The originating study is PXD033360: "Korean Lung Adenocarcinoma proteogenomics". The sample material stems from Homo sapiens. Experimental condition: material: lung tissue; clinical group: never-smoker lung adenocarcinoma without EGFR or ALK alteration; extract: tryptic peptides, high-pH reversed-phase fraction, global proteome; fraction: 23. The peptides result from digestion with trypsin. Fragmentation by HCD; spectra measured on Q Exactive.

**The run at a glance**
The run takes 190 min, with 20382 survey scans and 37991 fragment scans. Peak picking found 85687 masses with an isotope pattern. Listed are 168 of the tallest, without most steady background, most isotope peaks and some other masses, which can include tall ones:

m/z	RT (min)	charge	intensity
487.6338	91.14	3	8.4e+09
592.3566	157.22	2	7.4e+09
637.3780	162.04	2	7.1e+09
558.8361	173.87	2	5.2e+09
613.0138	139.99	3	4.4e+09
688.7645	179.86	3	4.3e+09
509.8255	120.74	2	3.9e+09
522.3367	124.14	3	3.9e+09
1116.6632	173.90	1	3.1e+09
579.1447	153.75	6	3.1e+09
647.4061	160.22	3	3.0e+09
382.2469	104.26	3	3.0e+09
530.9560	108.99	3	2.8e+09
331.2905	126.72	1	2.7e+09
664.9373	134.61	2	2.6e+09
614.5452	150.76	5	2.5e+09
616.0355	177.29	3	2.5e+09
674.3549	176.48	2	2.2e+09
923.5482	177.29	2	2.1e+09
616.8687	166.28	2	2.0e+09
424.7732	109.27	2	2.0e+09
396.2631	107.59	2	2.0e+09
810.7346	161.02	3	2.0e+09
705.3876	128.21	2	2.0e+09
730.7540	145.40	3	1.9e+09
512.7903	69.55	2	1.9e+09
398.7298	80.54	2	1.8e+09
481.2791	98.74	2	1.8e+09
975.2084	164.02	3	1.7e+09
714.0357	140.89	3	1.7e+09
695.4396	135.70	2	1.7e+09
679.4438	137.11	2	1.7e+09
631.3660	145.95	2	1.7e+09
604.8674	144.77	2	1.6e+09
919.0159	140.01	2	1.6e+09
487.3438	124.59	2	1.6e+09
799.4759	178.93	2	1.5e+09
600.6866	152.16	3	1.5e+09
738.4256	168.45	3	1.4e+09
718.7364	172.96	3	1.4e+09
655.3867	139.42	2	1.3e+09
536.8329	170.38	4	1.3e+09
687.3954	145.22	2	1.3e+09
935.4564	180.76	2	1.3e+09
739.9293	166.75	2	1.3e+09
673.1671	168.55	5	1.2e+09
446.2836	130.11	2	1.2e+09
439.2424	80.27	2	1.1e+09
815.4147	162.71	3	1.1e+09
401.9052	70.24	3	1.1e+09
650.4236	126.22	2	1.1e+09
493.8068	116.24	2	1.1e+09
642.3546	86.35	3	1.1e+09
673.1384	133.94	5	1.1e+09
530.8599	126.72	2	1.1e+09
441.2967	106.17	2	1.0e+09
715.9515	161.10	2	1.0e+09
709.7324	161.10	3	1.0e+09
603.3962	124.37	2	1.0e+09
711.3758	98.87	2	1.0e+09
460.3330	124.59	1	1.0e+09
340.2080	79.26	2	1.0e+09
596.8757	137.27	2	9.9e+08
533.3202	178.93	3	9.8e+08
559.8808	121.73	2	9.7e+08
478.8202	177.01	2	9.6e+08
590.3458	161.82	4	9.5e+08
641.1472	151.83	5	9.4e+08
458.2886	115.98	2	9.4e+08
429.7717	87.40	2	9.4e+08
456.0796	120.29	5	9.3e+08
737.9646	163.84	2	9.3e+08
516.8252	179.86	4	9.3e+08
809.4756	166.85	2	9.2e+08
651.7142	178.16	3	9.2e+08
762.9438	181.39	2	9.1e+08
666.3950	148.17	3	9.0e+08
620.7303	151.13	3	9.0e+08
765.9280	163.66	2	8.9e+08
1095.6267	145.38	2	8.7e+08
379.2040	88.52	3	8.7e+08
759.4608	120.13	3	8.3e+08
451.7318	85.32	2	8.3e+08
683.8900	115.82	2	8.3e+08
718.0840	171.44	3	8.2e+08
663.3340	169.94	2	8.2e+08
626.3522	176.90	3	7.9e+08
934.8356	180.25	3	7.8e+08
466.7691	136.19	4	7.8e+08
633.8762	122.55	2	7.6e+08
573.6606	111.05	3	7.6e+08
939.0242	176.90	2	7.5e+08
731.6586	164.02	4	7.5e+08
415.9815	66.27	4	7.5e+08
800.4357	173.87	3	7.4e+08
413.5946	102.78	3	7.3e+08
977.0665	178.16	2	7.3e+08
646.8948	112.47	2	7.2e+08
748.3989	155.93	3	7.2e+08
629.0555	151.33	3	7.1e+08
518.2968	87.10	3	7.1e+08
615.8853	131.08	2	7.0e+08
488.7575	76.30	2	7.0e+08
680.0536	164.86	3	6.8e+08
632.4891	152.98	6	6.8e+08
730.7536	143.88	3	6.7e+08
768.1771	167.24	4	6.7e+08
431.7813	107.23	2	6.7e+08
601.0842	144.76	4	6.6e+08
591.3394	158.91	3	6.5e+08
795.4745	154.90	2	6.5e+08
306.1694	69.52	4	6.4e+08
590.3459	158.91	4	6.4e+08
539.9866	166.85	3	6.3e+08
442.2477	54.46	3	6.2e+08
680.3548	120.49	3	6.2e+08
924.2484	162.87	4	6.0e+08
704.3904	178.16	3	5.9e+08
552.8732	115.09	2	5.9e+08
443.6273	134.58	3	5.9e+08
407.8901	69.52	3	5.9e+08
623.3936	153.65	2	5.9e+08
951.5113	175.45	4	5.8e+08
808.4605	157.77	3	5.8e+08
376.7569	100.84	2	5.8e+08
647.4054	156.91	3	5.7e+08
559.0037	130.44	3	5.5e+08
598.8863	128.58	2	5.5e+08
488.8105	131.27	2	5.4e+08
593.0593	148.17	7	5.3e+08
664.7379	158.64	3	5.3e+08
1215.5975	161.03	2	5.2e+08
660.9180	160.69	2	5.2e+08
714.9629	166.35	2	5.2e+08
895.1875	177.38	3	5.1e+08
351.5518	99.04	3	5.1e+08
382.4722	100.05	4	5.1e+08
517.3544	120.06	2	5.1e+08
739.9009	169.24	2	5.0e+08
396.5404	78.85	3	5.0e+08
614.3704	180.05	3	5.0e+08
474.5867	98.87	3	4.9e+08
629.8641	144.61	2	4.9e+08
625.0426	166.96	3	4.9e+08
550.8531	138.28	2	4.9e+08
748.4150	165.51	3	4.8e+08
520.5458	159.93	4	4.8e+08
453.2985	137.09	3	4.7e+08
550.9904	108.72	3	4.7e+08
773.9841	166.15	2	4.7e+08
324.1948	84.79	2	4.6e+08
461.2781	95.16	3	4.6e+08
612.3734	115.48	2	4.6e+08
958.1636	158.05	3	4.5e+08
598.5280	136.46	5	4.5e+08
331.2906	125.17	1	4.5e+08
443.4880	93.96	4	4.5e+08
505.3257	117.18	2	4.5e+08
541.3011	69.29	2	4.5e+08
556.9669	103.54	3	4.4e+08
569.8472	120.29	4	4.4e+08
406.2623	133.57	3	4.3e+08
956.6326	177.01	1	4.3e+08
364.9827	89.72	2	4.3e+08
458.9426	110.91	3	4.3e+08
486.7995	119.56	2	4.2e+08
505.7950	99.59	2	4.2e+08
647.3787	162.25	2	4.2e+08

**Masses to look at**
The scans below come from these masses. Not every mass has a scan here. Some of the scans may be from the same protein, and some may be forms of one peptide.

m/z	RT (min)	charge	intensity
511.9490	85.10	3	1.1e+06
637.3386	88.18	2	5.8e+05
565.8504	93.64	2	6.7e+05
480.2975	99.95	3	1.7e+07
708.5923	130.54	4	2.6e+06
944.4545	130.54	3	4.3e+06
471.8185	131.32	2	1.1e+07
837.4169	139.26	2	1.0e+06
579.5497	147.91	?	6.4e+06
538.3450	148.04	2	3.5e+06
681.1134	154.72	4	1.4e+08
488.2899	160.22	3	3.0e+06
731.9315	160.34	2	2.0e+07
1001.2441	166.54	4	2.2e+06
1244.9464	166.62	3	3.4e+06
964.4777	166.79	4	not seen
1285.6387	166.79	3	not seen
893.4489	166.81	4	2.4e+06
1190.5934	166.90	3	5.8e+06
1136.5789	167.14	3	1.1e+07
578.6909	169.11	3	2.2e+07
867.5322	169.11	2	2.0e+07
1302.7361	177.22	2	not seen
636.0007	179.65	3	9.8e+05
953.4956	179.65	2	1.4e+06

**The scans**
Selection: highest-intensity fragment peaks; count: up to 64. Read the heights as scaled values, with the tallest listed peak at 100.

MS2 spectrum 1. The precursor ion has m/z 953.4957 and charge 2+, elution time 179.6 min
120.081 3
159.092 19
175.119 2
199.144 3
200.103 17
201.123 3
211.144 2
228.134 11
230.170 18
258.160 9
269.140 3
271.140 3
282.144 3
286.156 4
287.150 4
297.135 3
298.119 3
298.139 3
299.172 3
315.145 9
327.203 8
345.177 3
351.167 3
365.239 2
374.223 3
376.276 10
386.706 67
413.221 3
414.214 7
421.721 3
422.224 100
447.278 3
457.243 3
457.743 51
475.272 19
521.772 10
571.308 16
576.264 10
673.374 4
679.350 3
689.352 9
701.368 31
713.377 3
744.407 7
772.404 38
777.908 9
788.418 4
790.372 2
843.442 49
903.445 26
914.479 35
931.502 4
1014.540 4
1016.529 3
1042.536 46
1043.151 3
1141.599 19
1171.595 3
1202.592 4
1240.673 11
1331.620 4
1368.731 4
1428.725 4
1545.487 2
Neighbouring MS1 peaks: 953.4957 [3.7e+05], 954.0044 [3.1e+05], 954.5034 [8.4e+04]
Fragment matches: [(120.081, "immonium F"), (159.092, "immonium W"), (230.170, "whole tag"), (271.140, "int. AAQ"), (298.139, "int. PEA"), (299.172, "int. AQV"), (327.203, "int. QVV"), (374.223, "b2"), (414.214, "int. VQW"), (447.278, "a3"), (475.272, "b3"), (673.374, "a5"), (701.368, "b5"), (744.407, "a6"), (772.404, "b6"), (843.442, "b7"), (914.479, "b8"), (1014.540, "a9"), (1042.536, "b9"), (1141.599, "b10"), (1240.673, "b11"), (1368.731, "b12")]
ID: [TMT6plex]-GSTPEAAAQVVQWVSF
Probability correct: 99%
From: Elongation factor 1-gamma (EEF1G, P26641)

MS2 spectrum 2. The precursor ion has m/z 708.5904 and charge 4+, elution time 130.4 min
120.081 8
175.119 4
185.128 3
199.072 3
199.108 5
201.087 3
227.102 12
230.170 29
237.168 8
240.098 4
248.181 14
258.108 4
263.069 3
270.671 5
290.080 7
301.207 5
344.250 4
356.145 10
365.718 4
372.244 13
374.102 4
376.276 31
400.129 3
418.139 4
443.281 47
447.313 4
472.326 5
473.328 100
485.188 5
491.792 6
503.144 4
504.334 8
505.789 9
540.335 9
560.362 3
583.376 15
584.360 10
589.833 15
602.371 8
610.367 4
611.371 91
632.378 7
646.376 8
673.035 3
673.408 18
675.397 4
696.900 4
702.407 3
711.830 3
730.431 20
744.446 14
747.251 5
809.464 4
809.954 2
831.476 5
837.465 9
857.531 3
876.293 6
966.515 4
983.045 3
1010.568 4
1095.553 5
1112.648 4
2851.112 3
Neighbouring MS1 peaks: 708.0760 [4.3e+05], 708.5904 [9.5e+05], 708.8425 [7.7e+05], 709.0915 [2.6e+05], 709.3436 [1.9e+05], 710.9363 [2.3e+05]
Fragment matches: [(185.128, "int. AL"), (199.108, "int. PE-28"), (201.087, "int. AE"), (227.102, "int. PE"), (230.170, "whole tag"), (237.168, "y2^2"), (240.098, "int. EQ-18"), (258.108, "int. EQ"), (263.069, "int. M[Oxidation]D"), (290.080, "int. EC[Carbamidomethyl]"), (301.207, "b1"), (344.250, "a2"), (356.145, "int. PEE"), (372.244, "b2"), (376.276, "y1"), (400.129, "int. C[Carbamidomethyl]EQ-18"), (418.139, "int. C[Carbamidomethyl]EQ"), (443.281, "b3"), (473.328, "y2"), (485.188, "int. PEEE"), (540.335, "b4"), (583.376, "a5"), (584.360, "y3-18"), (602.371, "y3"), (611.371, "b5"), (673.408, "y4"), (744.446, "y5"), (747.251, "int. PEEEM[Oxidation]D"), (837.465, "b7"), (857.531, "y6"), (966.515, "b8"), (1095.553, "b9")]
ID: [TMT6plex]-AAAPAPEEEM[Oxidation]DEC[Carbamidomethyl]EQALAAEPK[TMT6plex]
Probability correct: 99%
From: Elongation factor 1-gamma (EEF1G, P26641)

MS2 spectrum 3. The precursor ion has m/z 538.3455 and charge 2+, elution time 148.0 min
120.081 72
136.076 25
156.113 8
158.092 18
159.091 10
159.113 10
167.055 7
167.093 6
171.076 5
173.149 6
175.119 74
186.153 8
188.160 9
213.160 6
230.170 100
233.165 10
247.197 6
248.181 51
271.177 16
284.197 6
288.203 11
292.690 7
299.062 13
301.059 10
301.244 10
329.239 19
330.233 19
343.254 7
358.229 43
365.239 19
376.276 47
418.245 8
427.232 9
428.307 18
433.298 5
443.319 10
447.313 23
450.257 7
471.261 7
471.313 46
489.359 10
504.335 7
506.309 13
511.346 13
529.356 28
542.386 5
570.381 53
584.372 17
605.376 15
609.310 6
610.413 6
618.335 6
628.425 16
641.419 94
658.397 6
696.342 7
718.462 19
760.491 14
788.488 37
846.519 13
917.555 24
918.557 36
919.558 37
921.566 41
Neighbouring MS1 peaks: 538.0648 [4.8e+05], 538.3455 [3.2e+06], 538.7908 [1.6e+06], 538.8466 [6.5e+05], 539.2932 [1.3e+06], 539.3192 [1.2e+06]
Fragment matches: [(120.081, "immonium F"), (158.092, "y1-17"), (175.119, "y1"), (213.160, "int. LV"), (230.170, "whole tag"), (271.177, "y2-17"), (284.197, "int. LVA"), (288.203, "y2"), (330.233, "a1"), (358.229, "b1"), (418.245, "y3-17"), (443.319, "a2"), (471.313, "b2"), (506.309, "y4"), (542.386, "a3"), (570.381, "b3"), (605.376, "y5"), (641.419, "b4"), (718.462, "y6"), (760.491, "a5"), (788.488, "b5")]
ID: [TMT6plex]-QLVAFIR
Probability correct: 99%
From: DnaJ homolog subfamily C member 21 (DNAJC21, Q5F1R6)

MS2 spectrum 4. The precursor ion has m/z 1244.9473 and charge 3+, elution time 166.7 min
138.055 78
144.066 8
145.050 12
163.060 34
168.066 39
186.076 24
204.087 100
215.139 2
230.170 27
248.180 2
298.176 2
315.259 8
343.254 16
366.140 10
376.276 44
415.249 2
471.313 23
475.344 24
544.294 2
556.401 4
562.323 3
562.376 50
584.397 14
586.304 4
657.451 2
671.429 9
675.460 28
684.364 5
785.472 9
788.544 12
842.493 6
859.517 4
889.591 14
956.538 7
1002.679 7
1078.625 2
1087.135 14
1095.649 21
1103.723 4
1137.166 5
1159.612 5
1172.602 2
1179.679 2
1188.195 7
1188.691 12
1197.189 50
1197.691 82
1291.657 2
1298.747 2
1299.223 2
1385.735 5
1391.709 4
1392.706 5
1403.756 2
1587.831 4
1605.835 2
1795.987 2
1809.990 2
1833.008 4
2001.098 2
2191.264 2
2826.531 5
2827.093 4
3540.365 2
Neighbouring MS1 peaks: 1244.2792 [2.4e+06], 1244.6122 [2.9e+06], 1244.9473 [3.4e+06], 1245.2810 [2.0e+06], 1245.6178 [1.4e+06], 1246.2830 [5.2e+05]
Fragment matches: [(138.055, "HexNAc fragment oxonium"), (144.066, "HexNAc fragment oxonium"), (168.066, "HexNAc-2H2O oxonium"), (186.076, "HexNAc-H2O oxonium"), (204.087, "HexNAc oxonium"), (215.139, "int. TL"), (230.170, "whole tag"), (315.259, "a1"), (343.254, "b1"), (366.140, "HexHexNAc oxonium"), (376.276, "y1"), (471.313, "b2"), (475.344, "y2"), (556.401, "a3"), (562.376, "y3"), (584.397, "b3"), (657.451, "y4-18"), (671.429, "b4"), (675.460, "y4"), (785.472, "b5"), (788.544, "y5"), (842.493, "b6"), (889.591, "y6"), (956.538, "b7"), (1002.679, "y7"), (1095.649, "Y0^2"), (1103.723, "y8"), (1197.189, "Y1^2"), (1197.691, "Y1^2 iso1"), (1385.735, "b11-17")]
ID: [TMT6plex]-LQLSNGN[Glycan:HexNAc2Hex7]MTLTLLSVK[TMT6plex] via the M+2 peak
Probability correct: 90%
From: Cell adhesion molecule CEACAM6 (CEACAM6, P40199)

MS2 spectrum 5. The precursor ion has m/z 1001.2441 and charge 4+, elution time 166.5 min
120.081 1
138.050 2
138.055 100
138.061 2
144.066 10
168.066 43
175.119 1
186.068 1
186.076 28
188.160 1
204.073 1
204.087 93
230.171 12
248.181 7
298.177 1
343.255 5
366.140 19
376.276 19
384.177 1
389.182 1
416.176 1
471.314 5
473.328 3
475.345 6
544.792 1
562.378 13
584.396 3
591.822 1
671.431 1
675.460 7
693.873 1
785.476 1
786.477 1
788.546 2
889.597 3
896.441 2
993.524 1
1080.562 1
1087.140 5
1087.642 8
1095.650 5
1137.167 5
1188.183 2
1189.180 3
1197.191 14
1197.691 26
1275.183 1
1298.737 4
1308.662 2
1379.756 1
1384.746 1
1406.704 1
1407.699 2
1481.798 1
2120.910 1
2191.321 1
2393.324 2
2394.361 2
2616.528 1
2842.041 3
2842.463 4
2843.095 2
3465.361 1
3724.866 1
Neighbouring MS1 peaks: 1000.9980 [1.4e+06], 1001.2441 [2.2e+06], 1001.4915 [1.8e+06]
Fragment matches: [(138.055, "HexNAc fragment oxonium"), (144.066, "HexNAc fragment oxonium"), (168.066, "HexNAc-2H2O oxonium"), (186.076, "HexNAc-H2O oxonium"), (204.087, "HexNAc oxonium"), (230.171, "whole tag"), (343.255, "b1"), (366.140, "HexHexNAc oxonium"), (376.276, "y1"), (471.314, "b2"), (475.345, "y2"), (562.378, "y3"), (584.396, "b3"), (671.431, "b4"), (675.460, "y4"), (785.476, "b5"), (788.546, "y5"), (889.597, "y6"), (1095.650, "Y0^2"), (1197.191, "Y1^2"), (1197.691, "Y1^2 iso1"), (1298.737, "Y2^2"), (1379.756, "Y3^2"), (1384.746, "b11-18")]
ID: [TMT6plex]-LQLSNGNMTLTLLSVK[TMT6plex], glycosylated (about 1810 Da of glycan, composition uncertain), taking the precursor as the M+2 isotope peak
Probability correct: 90%
From: Cell adhesion molecule CEACAM6 (CEACAM6, P40199)

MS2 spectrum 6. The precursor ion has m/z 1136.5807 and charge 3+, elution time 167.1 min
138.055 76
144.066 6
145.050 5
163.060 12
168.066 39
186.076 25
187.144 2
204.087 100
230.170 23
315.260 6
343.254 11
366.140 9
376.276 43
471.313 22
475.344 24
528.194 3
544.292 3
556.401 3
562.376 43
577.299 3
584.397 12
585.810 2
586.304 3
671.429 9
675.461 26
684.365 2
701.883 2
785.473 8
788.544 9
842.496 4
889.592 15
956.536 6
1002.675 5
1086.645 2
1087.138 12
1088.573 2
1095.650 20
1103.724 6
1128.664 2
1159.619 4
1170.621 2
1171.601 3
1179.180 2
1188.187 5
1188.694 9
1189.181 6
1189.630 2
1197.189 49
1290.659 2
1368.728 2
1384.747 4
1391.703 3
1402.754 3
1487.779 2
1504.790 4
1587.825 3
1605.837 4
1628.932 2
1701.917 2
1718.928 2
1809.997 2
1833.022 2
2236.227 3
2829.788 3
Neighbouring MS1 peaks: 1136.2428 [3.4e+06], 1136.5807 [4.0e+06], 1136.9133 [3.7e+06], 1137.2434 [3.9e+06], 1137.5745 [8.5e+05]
Fragment matches: [(138.055, "HexNAc fragment oxonium"), (144.066, "HexNAc fragment oxonium"), (168.066, "HexNAc-2H2O oxonium"), (186.076, "HexNAc-H2O oxonium"), (204.087, "HexNAc oxonium"), (230.170, "whole tag"), (315.260, "a1"), (343.254, "b1"), (366.140, "HexHexNAc oxonium"), (376.276, "y1"), (471.313, "b2"), (475.344, "y2"), (528.194, "Hex2HexNAc oxonium"), (556.401, "a3"), (562.376, "y3"), (584.397, "b3"), (671.429, "b4"), (675.461, "y4"), (785.473, "b5"), (788.544, "y5"), (842.496, "b6"), (889.592, "y6"), (956.536, "b7"), (1002.675, "y7"), (1095.650, "Y0^2"), (1103.724, "y8"), (1170.621, "b9-18"), (1171.601, "b9-17"), (1197.189, "Y1^2"), (1384.747, "b11-18"), (1402.754, "b11"), (1628.932, "b13")]
ID: [TMT6plex]-LQLSNGN[Glycan:HexNAc2Hex5]MTLTLLSVK[TMT6plex] via the M+1 peak
Probability correct: 90%
From: Cell adhesion molecule CEACAM6 (CEACAM6, P40199)

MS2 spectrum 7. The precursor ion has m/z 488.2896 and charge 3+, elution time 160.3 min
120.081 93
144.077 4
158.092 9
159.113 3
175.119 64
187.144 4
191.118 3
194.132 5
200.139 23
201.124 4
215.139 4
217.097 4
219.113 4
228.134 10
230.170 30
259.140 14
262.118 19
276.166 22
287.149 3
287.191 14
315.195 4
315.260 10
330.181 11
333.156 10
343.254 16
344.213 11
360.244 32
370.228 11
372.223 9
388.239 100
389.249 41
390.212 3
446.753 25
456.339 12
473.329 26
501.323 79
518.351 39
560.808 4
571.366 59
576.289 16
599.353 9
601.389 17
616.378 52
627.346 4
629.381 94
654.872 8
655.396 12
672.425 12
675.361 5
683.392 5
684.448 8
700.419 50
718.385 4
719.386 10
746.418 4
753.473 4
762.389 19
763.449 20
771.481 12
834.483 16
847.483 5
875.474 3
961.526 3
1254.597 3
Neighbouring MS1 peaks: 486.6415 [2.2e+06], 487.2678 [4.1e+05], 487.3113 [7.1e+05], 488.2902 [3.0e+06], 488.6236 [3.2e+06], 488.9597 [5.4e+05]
Fragment matches: [(120.081, "immonium F"), (158.092, "y1-17"), (175.119, "y1"), (187.144, "int. TL-28"), (191.118, "int. AF-28"), (200.139, "int. NI-28"), (215.139, "int. TL"), (219.113, "int. AF"), (228.134, "int. NI"), (230.170, "whole tag"), (259.140, "y2-17"), (262.118, "int. FN"), (276.166, "y2"), (287.191, "b1"), (333.156, "int. AFN"), (360.244, "a2"), (370.228, "b2-18"), (372.223, "y3-17"), (388.239, "b2"), (389.249, "y3"), (473.329, "a3"), (501.323, "b3"), (599.353, "y5-17"), (601.389, "a4"), (616.378, "y5"), (629.381, "b4"), (672.425, "a5"), (683.392, "b5-17"), (700.419, "b5"), (746.418, "y6-17"), (763.449, "y6"), (834.483, "y7"), (847.483, "b6"), (961.526, "b7")]
ID: [TMT6plex]-GTLQAFNILTR
Probability correct: 99%
From: [F-actin]-monooxygenase MICAL2 (MICAL2, O94851)

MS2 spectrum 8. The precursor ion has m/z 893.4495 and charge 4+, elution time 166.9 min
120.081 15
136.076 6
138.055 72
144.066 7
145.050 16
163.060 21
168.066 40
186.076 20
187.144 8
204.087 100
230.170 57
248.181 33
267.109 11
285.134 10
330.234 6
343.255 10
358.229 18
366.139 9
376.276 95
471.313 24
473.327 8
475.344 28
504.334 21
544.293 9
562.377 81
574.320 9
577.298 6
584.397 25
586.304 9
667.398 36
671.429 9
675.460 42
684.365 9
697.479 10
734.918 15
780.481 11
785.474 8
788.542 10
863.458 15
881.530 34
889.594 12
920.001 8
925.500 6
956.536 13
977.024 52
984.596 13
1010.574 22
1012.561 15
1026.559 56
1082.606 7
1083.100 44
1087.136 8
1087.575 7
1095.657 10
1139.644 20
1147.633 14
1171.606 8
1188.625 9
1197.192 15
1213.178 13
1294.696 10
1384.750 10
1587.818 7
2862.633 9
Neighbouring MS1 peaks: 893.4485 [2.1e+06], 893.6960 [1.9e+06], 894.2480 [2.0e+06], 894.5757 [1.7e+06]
Fragment matches: [(138.055, "HexNAc fragment oxonium"), (144.066, "HexNAc fragment oxonium"), (168.066, "HexNAc-2H2O oxonium"), (186.076, "HexNAc-H2O oxonium"), (204.087, "HexNAc oxonium"), (230.170, "whole tag"), (343.255, "b1"), (366.139, "HexHexNAc oxonium"), (376.276, "y1"), (471.313, "b2"), (475.344, "y2"), (562.377, "y3"), (584.397, "b3"), (671.429, "b4"), (675.460, "y4"), (785.474, "b5"), (788.542, "y5"), (889.594, "y6"), (956.536, "b7"), (1087.575, "b8"), (1095.657, "Y0^2"), (1171.606, "b9-17"), (1188.625, "b9"), (1197.192, "Y1^2"), (1384.750, "b11-18")]
ID: [TMT6plex]-LQLSNGN[Glycan:HexNAc2Hex6]MTLTLLSVK[TMT6plex] via the M+2 peak
Probability correct: 90%
From: Cell adhesion molecule CEACAM6 (CEACAM6, P40199)

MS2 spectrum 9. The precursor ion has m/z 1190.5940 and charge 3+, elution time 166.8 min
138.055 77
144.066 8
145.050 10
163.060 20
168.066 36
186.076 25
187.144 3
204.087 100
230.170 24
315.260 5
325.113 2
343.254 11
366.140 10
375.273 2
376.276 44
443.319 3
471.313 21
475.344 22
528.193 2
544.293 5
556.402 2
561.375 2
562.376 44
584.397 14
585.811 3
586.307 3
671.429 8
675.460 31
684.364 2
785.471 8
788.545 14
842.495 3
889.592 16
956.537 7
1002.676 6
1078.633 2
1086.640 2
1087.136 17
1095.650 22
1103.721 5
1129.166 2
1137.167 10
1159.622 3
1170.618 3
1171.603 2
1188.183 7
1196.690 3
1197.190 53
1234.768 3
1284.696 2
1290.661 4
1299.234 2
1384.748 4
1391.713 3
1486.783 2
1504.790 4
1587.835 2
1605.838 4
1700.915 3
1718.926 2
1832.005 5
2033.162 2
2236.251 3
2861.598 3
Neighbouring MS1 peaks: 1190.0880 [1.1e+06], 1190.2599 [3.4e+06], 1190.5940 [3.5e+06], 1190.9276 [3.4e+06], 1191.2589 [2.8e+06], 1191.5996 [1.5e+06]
Fragment matches: [(138.055, "HexNAc fragment oxonium"), (144.066, "HexNAc fragment oxonium"), (168.066, "HexNAc-2H2O oxonium"), (186.076, "HexNAc-H2O oxonium"), (204.087, "HexNAc oxonium"), (230.170, "whole tag"), (315.260, "a1"), (343.254, "b1"), (366.140, "HexHexNAc oxonium"), (376.276, "y1"), (443.319, "a2"), (471.313, "b2"), (475.344, "y2"), (528.193, "Hex2HexNAc oxonium"), (556.402, "a3"), (562.376, "y3"), (584.397, "b3"), (671.429, "b4"), (675.460, "y4"), (785.471, "b5"), (788.545, "y5"), (842.495, "b6"), (889.592, "y6"), (956.537, "b7"), (1002.676, "y7"), (1095.650, "Y0^2"), (1103.721, "y8"), (1170.618, "b9-18"), (1171.603, "b9-17"), (1197.190, "Y1^2"), (1234.768, "y9"), (1384.748, "b11-18")]
ID: [TMT6plex]-LQLSNGN[Glycan:HexNAc2Hex6]MTLTLLSVK[TMT6plex] via the M+1 peak
Probability correct: 90%
From: Cell adhesion molecule CEACAM6 (CEACAM6, P40199)

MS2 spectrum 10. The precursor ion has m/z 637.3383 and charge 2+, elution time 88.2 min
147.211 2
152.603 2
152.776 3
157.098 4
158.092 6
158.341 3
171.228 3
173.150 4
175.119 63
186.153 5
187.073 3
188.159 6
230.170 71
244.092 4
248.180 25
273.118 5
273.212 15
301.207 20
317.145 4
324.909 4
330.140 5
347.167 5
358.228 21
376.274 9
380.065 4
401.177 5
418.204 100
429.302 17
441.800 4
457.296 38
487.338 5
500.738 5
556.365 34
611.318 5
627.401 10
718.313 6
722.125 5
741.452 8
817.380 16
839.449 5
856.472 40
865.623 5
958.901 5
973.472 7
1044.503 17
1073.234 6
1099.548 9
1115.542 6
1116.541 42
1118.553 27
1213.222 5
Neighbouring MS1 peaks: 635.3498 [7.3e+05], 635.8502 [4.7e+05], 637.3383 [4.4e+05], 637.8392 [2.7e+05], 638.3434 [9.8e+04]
Fragment matches: [(157.098, "int. GV"), (158.092, "y1-17"), (175.119, "y1"), (187.073, "int. DA"), (230.170, "whole tag"), (244.092, "int. DAG"), (273.118, "y2-17"), (273.212, "a1"), (301.207, "b1"), (330.140, "y3-17"), (347.167, "y3"), (358.228, "b2"), (401.177, "y4-17"), (418.204, "y4"), (429.302, "a3"), (457.296, "b3"), (556.365, "b4"), (627.401, "b5"), (718.313, "y7"), (741.452, "b6"), (817.380, "y8"), (839.449, "b7-17"), (856.472, "b7"), (973.472, "y10"), (1099.548, "b10")]
ID: [TMT6plex]-AGVVANDAGDR
Probability correct: 99%
From: Heat shock 70 kDa protein 14 (HSPA14, Q0VDF9)

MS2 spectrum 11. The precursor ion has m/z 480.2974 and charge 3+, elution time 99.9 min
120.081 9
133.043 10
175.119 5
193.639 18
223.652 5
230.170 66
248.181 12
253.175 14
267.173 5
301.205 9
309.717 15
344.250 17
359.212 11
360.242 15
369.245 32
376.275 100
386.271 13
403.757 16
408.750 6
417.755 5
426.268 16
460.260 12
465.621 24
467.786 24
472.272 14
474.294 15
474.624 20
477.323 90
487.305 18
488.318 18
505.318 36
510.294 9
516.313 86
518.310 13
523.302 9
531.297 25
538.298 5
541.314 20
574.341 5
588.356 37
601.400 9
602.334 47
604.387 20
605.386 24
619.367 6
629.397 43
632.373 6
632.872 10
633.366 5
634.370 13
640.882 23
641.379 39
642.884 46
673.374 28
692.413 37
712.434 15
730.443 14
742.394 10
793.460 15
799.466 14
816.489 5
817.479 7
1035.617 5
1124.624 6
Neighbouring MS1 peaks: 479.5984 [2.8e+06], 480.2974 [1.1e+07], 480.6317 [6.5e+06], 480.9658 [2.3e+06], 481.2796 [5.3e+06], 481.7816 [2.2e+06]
Fragment matches: [(120.081, "immonium F"), (193.639, "b1^2"), (230.170, "whole tag"), (267.173, "b2^2"), (376.275, "y1"), (386.271, "b1"), (408.750, "b5-18^2"), (417.755, "b5^2"), (474.294, "p-18^3"), (474.624, "p-17^3"), (477.323, "y2"), (516.313, "b2-17"), (518.310, "y7-18^2"), (523.302, "b7-18^2"), (588.356, "y3-17"), (605.386, "y3"), (629.397, "b3-17"), (692.413, "y4"), (730.443, "b4-17"), (793.460, "y5"), (816.489, "b5-18"), (817.479, "b5-17")]
ID: [TMT6plex]-RFLTSQTK[TMT6plex]
Probability correct: 99%
From: Leucine-rich repeat-containing protein 47 (LRRC47, Q8N1G4)

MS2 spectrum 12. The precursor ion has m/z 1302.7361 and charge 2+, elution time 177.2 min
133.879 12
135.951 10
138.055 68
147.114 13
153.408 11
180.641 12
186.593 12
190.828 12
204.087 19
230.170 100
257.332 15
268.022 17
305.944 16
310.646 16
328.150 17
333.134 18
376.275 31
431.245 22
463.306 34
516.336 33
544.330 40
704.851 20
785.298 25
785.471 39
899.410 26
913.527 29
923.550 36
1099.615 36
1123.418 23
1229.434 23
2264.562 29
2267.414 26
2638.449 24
Fragment matches: [(230.170, "whole tag"), (376.275, "y1"), (431.245, "b2"), (463.306, "y2"), (516.336, "a3"), (544.330, "b3"), (785.471, "b5"), (913.527, "b6"), (1099.615, "b7")]
ID: [TMT6plex]-SNLIQQWLSQQSDLGVISK[TMT6plex] via the M+2 peak
Probability correct: 90%
From: CD109 antigen (CD109, Q6YHK3)

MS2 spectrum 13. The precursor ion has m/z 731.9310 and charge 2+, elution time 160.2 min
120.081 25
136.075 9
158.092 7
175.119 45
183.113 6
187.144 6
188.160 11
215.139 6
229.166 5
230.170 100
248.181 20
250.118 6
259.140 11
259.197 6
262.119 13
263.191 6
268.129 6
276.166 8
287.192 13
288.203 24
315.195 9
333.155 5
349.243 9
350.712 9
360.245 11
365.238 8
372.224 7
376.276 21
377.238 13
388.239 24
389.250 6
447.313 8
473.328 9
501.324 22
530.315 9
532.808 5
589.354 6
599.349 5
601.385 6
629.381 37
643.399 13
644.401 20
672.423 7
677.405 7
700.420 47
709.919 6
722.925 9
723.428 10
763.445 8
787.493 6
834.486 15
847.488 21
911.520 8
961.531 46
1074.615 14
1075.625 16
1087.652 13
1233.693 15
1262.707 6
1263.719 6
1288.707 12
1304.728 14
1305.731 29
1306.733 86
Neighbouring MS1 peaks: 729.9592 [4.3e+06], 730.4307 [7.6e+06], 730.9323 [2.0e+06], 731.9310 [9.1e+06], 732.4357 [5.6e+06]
Same neutral mass as scan 7, at another charge and at about the same time. The peaks in common include that scan's b5, b6, b7, y1, y2, y3, y6 and y7.
Fragment matches: [(120.081, "immonium F"), (158.092, "y1-17"), (175.119, "y1"), (187.144, "int. TL-28"), (215.139, "int. TL"), (230.170, "whole tag"), (259.140, "y2-17"), (259.197, "a1"), (262.119, "int. FN"), (276.166, "y2"), (287.192, "b1"), (333.155, "int. AFN"), (360.245, "a2"), (372.224, "y3-17"), (388.239, "b2"), (389.250, "y3"), (473.328, "a3"), (501.324, "b3"), (599.349, "y5-17"), (601.385, "a4"), (629.381, "b4"), (672.423, "a5"), (700.420, "b5"), (722.925, "p-18^2"), (723.428, "p-18^2 iso1"), (763.445, "y6"), (834.486, "y7"), (847.488, "b6"), (961.531, "b7"), (1074.615, "b8"), (1075.625, "y9")]
ID: [TMT6plex]-GTLQAFNILTR
Probability correct: 99%
From: [F-actin]-monooxygenase MICAL2 (MICAL2, O94851)

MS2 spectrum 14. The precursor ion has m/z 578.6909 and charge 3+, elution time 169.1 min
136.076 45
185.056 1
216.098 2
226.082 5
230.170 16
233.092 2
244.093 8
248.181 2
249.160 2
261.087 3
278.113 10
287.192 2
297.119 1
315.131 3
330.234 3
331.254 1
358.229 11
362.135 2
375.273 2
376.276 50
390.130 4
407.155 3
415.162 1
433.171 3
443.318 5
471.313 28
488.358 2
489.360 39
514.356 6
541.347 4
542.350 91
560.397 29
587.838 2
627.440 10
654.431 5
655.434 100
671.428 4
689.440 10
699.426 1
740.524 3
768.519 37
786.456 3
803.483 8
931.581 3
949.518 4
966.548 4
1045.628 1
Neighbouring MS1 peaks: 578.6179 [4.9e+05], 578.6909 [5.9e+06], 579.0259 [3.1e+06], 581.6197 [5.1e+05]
Fragment matches: [(136.076, "immonium Y"), (216.098, "int. NE-28"), (226.082, "int. NE-18"), (230.170, "whole tag"), (244.093, "int. NE"), (278.113, "int. YN"), (287.192, "b1"), (297.119, "int. NEA-18"), (315.131, "int. NEA"), (330.234, "a2"), (358.229, "b2"), (376.276, "y1"), (407.155, "int. YNE"), (443.318, "a3"), (471.313, "b3"), (489.360, "y2"), (514.356, "a4"), (542.350, "b4"), (560.397, "y3"), (627.440, "a5"), (655.434, "b5"), (671.428, "y4-18"), (689.440, "y4"), (740.524, "a6"), (768.519, "b6"), (786.456, "y5-17"), (803.483, "y5"), (931.581, "b7"), (949.518, "y6-17"), (966.548, "y6"), (1045.628, "b8")]
ID: [TMT6plex]-GALALIYNEALK[TMT6plex]
Probability correct: 99%
From: Protein S100-A6 (S100A6, P06703)

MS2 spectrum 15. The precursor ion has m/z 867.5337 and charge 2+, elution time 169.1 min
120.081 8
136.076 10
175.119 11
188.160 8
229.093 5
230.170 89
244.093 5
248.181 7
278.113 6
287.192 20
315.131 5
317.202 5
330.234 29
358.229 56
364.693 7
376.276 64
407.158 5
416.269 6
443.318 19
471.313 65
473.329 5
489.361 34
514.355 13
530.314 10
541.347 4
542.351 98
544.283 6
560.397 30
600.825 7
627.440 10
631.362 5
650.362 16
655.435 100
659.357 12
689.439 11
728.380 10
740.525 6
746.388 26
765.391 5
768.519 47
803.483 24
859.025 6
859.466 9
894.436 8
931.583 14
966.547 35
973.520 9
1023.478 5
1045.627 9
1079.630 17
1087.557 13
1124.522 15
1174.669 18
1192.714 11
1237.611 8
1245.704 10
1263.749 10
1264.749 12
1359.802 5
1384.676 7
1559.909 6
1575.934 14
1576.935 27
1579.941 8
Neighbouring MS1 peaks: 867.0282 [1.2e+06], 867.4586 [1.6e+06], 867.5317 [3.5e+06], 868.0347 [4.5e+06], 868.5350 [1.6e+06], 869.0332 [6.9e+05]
The same neutral mass as scan 14, in a different charge state and at about the same time. Recurring here: scan 14's b7, b8, y1, y2, y3, y4, y5 and y6.
Fragment matches: [(136.076, "immonium Y"), (230.170, "whole tag"), (244.093, "int. NE"), (278.113, "int. YN"), (287.192, "b1"), (315.131, "int. NEA"), (330.234, "a2"), (358.229, "b2"), (376.276, "y1"), (407.158, "int. YNE"), (443.318, "a3"), (471.313, "b3"), (489.361, "y2"), (514.355, "a4"), (542.351, "b4"), (560.397, "y3"), (627.440, "a5"), (655.435, "b5"), (689.439, "y4"), (740.525, "a6"), (768.519, "b6"), (803.483, "y5"), (859.025, "p-17^2"), (931.583, "b7"), (966.547, "y6"), (1045.627, "b8"), (1079.630, "y7"), (1174.669, "b9"), (1192.714, "y8"), (1245.704, "b10"), (1263.749, "y9"), (1264.749, "y9 iso1"), (1359.802, "y10-17")]
ID: [TMT6plex]-GALALIYNEALK[TMT6plex]
Probability correct: 99%
From: Protein S100-A6 (S100A6, P06703)

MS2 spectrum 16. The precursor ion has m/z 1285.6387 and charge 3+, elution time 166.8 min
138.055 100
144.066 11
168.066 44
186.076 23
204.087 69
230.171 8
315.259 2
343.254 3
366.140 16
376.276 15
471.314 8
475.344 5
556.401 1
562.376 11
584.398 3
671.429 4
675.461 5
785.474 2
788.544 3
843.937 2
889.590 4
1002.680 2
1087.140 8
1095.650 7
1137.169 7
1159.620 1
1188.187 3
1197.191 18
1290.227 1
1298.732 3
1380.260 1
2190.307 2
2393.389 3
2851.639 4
Fragment matches: [(138.055, "HexNAc fragment oxonium"), (144.066, "HexNAc fragment oxonium"), (168.066, "HexNAc-2H2O oxonium"), (186.076, "HexNAc-H2O oxonium"), (204.087, "HexNAc oxonium"), (230.171, "whole tag"), (315.259, "a1"), (343.254, "b1"), (366.140, "HexHexNAc oxonium"), (376.276, "y1"), (471.314, "b2"), (475.344, "y2"), (556.401, "a3"), (562.376, "y3"), (584.398, "b3"), (671.429, "b4"), (675.461, "y4"), (785.474, "b5"), (788.544, "y5"), (889.590, "y6"), (1002.680, "y7"), (1095.650, "Y0^2"), (1197.191, "Y1^2"), (1298.732, "Y2^2"), (2190.307, "Y0"), (2393.389, "Y1")]
ID: [TMT6plex]-LQLSNGN[Glycan:HexNAc5Hex4]MTLTLLSVK[TMT6plex] via the M+1 peak
Probability correct: 90%
From: Cell adhesion molecule CEACAM6 (CEACAM6, P40199)

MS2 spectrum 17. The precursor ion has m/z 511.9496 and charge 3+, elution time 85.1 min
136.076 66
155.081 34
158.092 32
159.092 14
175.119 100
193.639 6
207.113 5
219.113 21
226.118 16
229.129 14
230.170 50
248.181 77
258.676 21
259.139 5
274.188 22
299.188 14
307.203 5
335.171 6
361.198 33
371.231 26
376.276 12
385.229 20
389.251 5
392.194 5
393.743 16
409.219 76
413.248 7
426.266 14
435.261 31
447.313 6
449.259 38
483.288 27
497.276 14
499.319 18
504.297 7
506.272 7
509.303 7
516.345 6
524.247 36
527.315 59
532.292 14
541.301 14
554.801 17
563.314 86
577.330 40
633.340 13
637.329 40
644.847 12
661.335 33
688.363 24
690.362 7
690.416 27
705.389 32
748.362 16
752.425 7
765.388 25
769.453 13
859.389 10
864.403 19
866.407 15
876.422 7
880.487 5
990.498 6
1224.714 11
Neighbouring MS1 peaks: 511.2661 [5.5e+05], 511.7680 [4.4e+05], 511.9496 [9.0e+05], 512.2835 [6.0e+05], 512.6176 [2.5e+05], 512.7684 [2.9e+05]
Fragment matches: [(136.076, "immonium Y"), (158.092, "y1-17"), (175.119, "y1"), (193.639, "b1^2"), (226.118, "int. PQ"), (229.129, "y2-17"), (230.170, "whole tag"), (385.229, "b5^2"), (392.194, "y3-17"), (409.219, "y3"), (426.266, "b2-17"), (449.259, "b6^2"), (506.272, "p-17^3"), (516.345, "a3"), (524.247, "y4"), (527.315, "b3-17"), (554.801, "b8-17^2"), (563.314, "b8^2"), (637.329, "y5"), (644.847, "b9^2"), (748.362, "y6-17"), (752.425, "b5-17"), (765.388, "y6"), (769.453, "b5"), (876.422, "y7-17"), (880.487, "b6-17"), (990.498, "y8")]
ID: [TMT6plex]-RGTPQQIDYAR
Probability correct: 99%
From: Far upstream element-binding protein 1 (FUBP1, Q96AE4)

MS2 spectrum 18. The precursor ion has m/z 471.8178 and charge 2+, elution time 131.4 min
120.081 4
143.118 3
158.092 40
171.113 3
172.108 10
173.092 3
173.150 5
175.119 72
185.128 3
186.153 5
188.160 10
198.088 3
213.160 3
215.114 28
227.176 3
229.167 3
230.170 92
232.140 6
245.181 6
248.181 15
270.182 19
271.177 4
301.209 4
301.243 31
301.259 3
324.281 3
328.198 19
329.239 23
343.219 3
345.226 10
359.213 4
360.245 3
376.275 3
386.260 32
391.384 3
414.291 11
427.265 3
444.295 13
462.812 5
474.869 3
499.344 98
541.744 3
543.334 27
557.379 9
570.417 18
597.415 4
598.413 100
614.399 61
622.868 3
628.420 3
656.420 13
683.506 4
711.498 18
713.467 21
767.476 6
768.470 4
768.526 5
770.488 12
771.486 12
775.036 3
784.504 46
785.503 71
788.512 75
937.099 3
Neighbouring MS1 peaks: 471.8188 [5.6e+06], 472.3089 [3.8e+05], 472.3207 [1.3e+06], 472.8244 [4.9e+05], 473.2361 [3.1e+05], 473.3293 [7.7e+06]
Fragment matches: [(143.118, "int. GI-28"), (158.092, "y1-17"), (171.113, "int. GI"), (175.119, "y1"), (213.160, "int. IV"), (215.114, "y2-17"), (230.170, "whole tag"), (232.140, "y2"), (270.182, "int. GIV"), (301.243, "a1"), (328.198, "y3-17"), (329.239, "b1"), (345.226, "y3"), (386.260, "b2"), (427.265, "y4-17"), (444.295, "y4"), (462.812, "p-18^2"), (499.344, "b3"), (557.379, "y5"), (570.417, "a4"), (598.413, "b4"), (614.399, "y6"), (683.506, "a5"), (711.498, "b5"), (768.526, "b6")]
ID: [TMT6plex]-VGIVIGR
Probability correct: 90%
Lower-ranked matches: [TMT6plex]-VGLVIGR [5%]
These differ only by I and L, which have the same mass.
From: Far upstream element-binding protein 1 (FUBP1, Q96AE4) (or a close relative)

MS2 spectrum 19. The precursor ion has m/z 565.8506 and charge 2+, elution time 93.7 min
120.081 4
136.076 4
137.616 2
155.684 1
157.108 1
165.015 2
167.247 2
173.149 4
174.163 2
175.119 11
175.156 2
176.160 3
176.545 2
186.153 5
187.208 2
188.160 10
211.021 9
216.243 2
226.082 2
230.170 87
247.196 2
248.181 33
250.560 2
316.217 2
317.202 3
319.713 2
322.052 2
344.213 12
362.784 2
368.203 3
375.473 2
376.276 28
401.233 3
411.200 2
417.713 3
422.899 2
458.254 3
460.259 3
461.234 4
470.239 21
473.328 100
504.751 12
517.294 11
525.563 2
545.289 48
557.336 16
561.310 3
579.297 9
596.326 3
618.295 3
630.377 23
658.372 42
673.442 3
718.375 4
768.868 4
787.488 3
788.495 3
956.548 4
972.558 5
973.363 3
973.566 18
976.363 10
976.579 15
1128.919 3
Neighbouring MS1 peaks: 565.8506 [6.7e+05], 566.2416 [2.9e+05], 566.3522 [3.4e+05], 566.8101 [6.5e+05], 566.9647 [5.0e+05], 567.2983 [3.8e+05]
Fragment matches: [(230.170, "whole tag"), (316.217, "a1"), (344.213, "b1"), (376.276, "y1"), (401.233, "b2"), (458.254, "b3"), (473.328, "y2"), (517.294, "a4"), (545.289, "b4"), (557.336, "p-17^2"), (630.377, "a5"), (658.372, "b5"), (673.442, "y4"), (787.488, "y6")]
ID: [TMT6plex]-NGGSIPK[TMT6plex]
Probability correct: 98%
From: CGG triplet repeat-binding protein 1 (CGGBP1, Q9UFW8)

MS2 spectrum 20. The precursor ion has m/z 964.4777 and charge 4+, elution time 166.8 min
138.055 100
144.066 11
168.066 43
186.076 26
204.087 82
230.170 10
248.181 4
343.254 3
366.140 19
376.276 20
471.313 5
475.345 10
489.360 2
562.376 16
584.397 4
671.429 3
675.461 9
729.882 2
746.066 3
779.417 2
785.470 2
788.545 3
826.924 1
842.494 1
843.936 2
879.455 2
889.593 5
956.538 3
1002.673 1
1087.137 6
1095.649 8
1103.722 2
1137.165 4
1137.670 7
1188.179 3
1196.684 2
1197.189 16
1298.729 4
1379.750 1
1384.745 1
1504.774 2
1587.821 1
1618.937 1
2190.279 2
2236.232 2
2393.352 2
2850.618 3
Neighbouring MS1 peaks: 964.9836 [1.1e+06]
Fragment matches: [(138.055, "HexNAc fragment oxonium"), (144.066, "HexNAc fragment oxonium"), (168.066, "HexNAc-2H2O oxonium"), (186.076, "HexNAc-H2O oxonium"), (204.087, "HexNAc oxonium"), (230.170, "whole tag"), (343.254, "b1"), (366.140, "HexHexNAc oxonium"), (376.276, "y1"), (471.313, "b2"), (475.345, "y2"), (562.376, "y3"), (584.397, "b3"), (671.429, "b4"), (675.461, "y4"), (785.470, "b5"), (788.545, "y5"), (842.494, "b6"), (889.593, "y6"), (956.538, "b7"), (1002.673, "y7"), (1095.649, "Y0^2"), (1103.722, "y8"), (1197.189, "Y1^2"), (1298.729, "Y2^2"), (1379.750, "Y3^2"), (1384.745, "b11-18"), (2190.279, "Y0")]
ID: [TMT6plex]-LQLSNGN[Glycan:HexNAc5Hex4]MTLTLLSVK[TMT6plex] via the M+1 peak
Probability correct: 90%
From: Cell adhesion molecule CEACAM6 (CEACAM6, P40199)

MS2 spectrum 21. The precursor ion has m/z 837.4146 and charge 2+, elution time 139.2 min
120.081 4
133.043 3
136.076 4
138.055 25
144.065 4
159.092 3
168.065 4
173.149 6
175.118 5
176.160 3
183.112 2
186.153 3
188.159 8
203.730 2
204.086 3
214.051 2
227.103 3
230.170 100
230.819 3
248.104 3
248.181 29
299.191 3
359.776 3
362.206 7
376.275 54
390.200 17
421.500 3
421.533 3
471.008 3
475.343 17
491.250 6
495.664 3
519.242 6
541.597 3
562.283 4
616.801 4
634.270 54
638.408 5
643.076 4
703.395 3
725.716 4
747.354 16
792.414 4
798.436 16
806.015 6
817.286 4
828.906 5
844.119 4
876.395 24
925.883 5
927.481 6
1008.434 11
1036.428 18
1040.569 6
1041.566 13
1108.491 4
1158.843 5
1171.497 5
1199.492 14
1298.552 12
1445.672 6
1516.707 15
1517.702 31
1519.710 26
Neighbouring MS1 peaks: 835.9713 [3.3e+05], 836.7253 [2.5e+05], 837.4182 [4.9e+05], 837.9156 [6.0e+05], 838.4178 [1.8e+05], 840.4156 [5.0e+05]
Fragment matches: [(133.043, "immonium C(cam)"), (136.076, "immonium Y"), (230.170, "whole tag"), (362.206, "a1"), (376.275, "y1"), (390.200, "b1"), (475.343, "y2"), (491.250, "a2"), (519.242, "b2"), (634.270, "b3"), (638.408, "y3"), (747.354, "b4"), (798.436, "y4"), (828.906, "p-17^2"), (876.395, "b5"), (927.481, "y5"), (1008.434, "a6"), (1036.428, "b6"), (1040.569, "y6"), (1171.497, "a7"), (1199.492, "b7"), (1298.552, "b8")]
ID: [TMT6plex]-C[Carbamidomethyl]EDLEC[Carbamidomethyl]YVK[TMT6plex]
Probability correct: 99%
From: Large subunit GTPase 1 homolog (LSG1, Q9H089)

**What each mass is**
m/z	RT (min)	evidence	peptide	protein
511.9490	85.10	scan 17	[TMT6plex]-RGTPQQIDYAR	FUBP1
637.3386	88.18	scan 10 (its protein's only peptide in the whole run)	[TMT6plex]-AGVVANDAGDR	HSPA14 (rests on one peptide)
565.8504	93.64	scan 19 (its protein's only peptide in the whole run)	[TMT6plex]-NGGSIPK[TMT6plex]	CGGBP1 (rests on one peptide)
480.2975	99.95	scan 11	[TMT6plex]-RFLTSQTK[TMT6plex]	LRRC47
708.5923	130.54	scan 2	[TMT6plex]-AAAPAPEEEM[Oxidation]DEC[Carbamidomethyl]EQALAAEPK[TMT6plex]	EEF1G
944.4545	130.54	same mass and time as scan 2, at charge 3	[TMT6plex]-AAAPAPEEEM[Oxidation]DEC[Carbamidomethyl]EQALAAEPK[TMT6plex]	EEF1G
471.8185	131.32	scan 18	[TMT6plex]-VGIVIGR	FUBP1 (or a close relative)
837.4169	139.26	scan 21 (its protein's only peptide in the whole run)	[TMT6plex]-C[Carbamidomethyl]EDLEC[Carbamidomethyl]YVK[TMT6plex]	LSG1 (rests on one peptide)
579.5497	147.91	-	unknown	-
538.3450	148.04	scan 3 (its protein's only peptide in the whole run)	[TMT6plex]-QLVAFIR	DNAJC21 (rests on one peptide)
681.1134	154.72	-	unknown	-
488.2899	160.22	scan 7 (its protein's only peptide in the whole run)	[TMT6plex]-GTLQAFNILTR	MICAL2 (rests on one peptide)
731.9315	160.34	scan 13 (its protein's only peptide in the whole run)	[TMT6plex]-GTLQAFNILTR	MICAL2 (rests on one peptide)
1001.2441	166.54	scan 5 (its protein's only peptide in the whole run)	[TMT6plex]-LQLSNGNMTLTLLSVK[TMT6plex] plus an N-glycan near 1810 Da; its composition is open, taking the precursor as the M+2 isotope peak	CEACAM6 (rests on one peptide)
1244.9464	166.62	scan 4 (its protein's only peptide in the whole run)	[TMT6plex]-LQLSNGN[Glycan:HexNAc2Hex7]MTLTLLSVK[TMT6plex] via the M+2 peak	CEACAM6 (rests on one peptide)
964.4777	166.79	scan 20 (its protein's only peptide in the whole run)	[TMT6plex]-LQLSNGN[Glycan:HexNAc5Hex4]MTLTLLSVK[TMT6plex] via the M+1 peak	CEACAM6 (rests on one peptide)
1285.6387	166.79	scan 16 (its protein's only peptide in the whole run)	[TMT6plex]-LQLSNGN[Glycan:HexNAc5Hex4]MTLTLLSVK[TMT6plex] via the M+1 peak	CEACAM6 (rests on one peptide)
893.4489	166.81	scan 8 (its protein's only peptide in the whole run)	[TMT6plex]-LQLSNGN[Glycan:HexNAc2Hex6]MTLTLLSVK[TMT6plex] via the M+2 peak	CEACAM6 (rests on one peptide)
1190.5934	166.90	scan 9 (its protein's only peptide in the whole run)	[TMT6plex]-LQLSNGN[Glycan:HexNAc2Hex6]MTLTLLSVK[TMT6plex] via the M+1 peak	CEACAM6 (rests on one peptide)
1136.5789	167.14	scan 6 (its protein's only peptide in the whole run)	[TMT6plex]-LQLSNGN[Glycan:HexNAc2Hex5]MTLTLLSVK[TMT6plex] via the M+1 peak	CEACAM6 (rests on one peptide)
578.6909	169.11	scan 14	[TMT6plex]-GALALIYNEALK[TMT6plex]	S100A6
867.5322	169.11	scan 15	[TMT6plex]-GALALIYNEALK[TMT6plex]	S100A6
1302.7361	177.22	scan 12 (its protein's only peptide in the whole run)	[TMT6plex]-SNLIQQWLSQQSDLGVISK[TMT6plex] via the M+2 peak	CD109 (rests on one peptide)
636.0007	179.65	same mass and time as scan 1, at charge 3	[TMT6plex]-GSTPEAAAQVVQWVSF	EEF1G
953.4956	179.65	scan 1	[TMT6plex]-GSTPEAAAQVVQWVSF	EEF1G

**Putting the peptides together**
- Scans 1 and 2: 2 peptides of Elongation factor 1-gamma (EEF1G, P26641). These scans cover residues 86-101 and 254-275 of its 437 residues.
- Scans 17 and 18: 2 peptides of Far upstream element-binding protein 1 (FUBP1, Q96AE4). These scans cover residues 287-293 and 430-440 of its 644 residues. 1 of the peptides could also come from a close relative.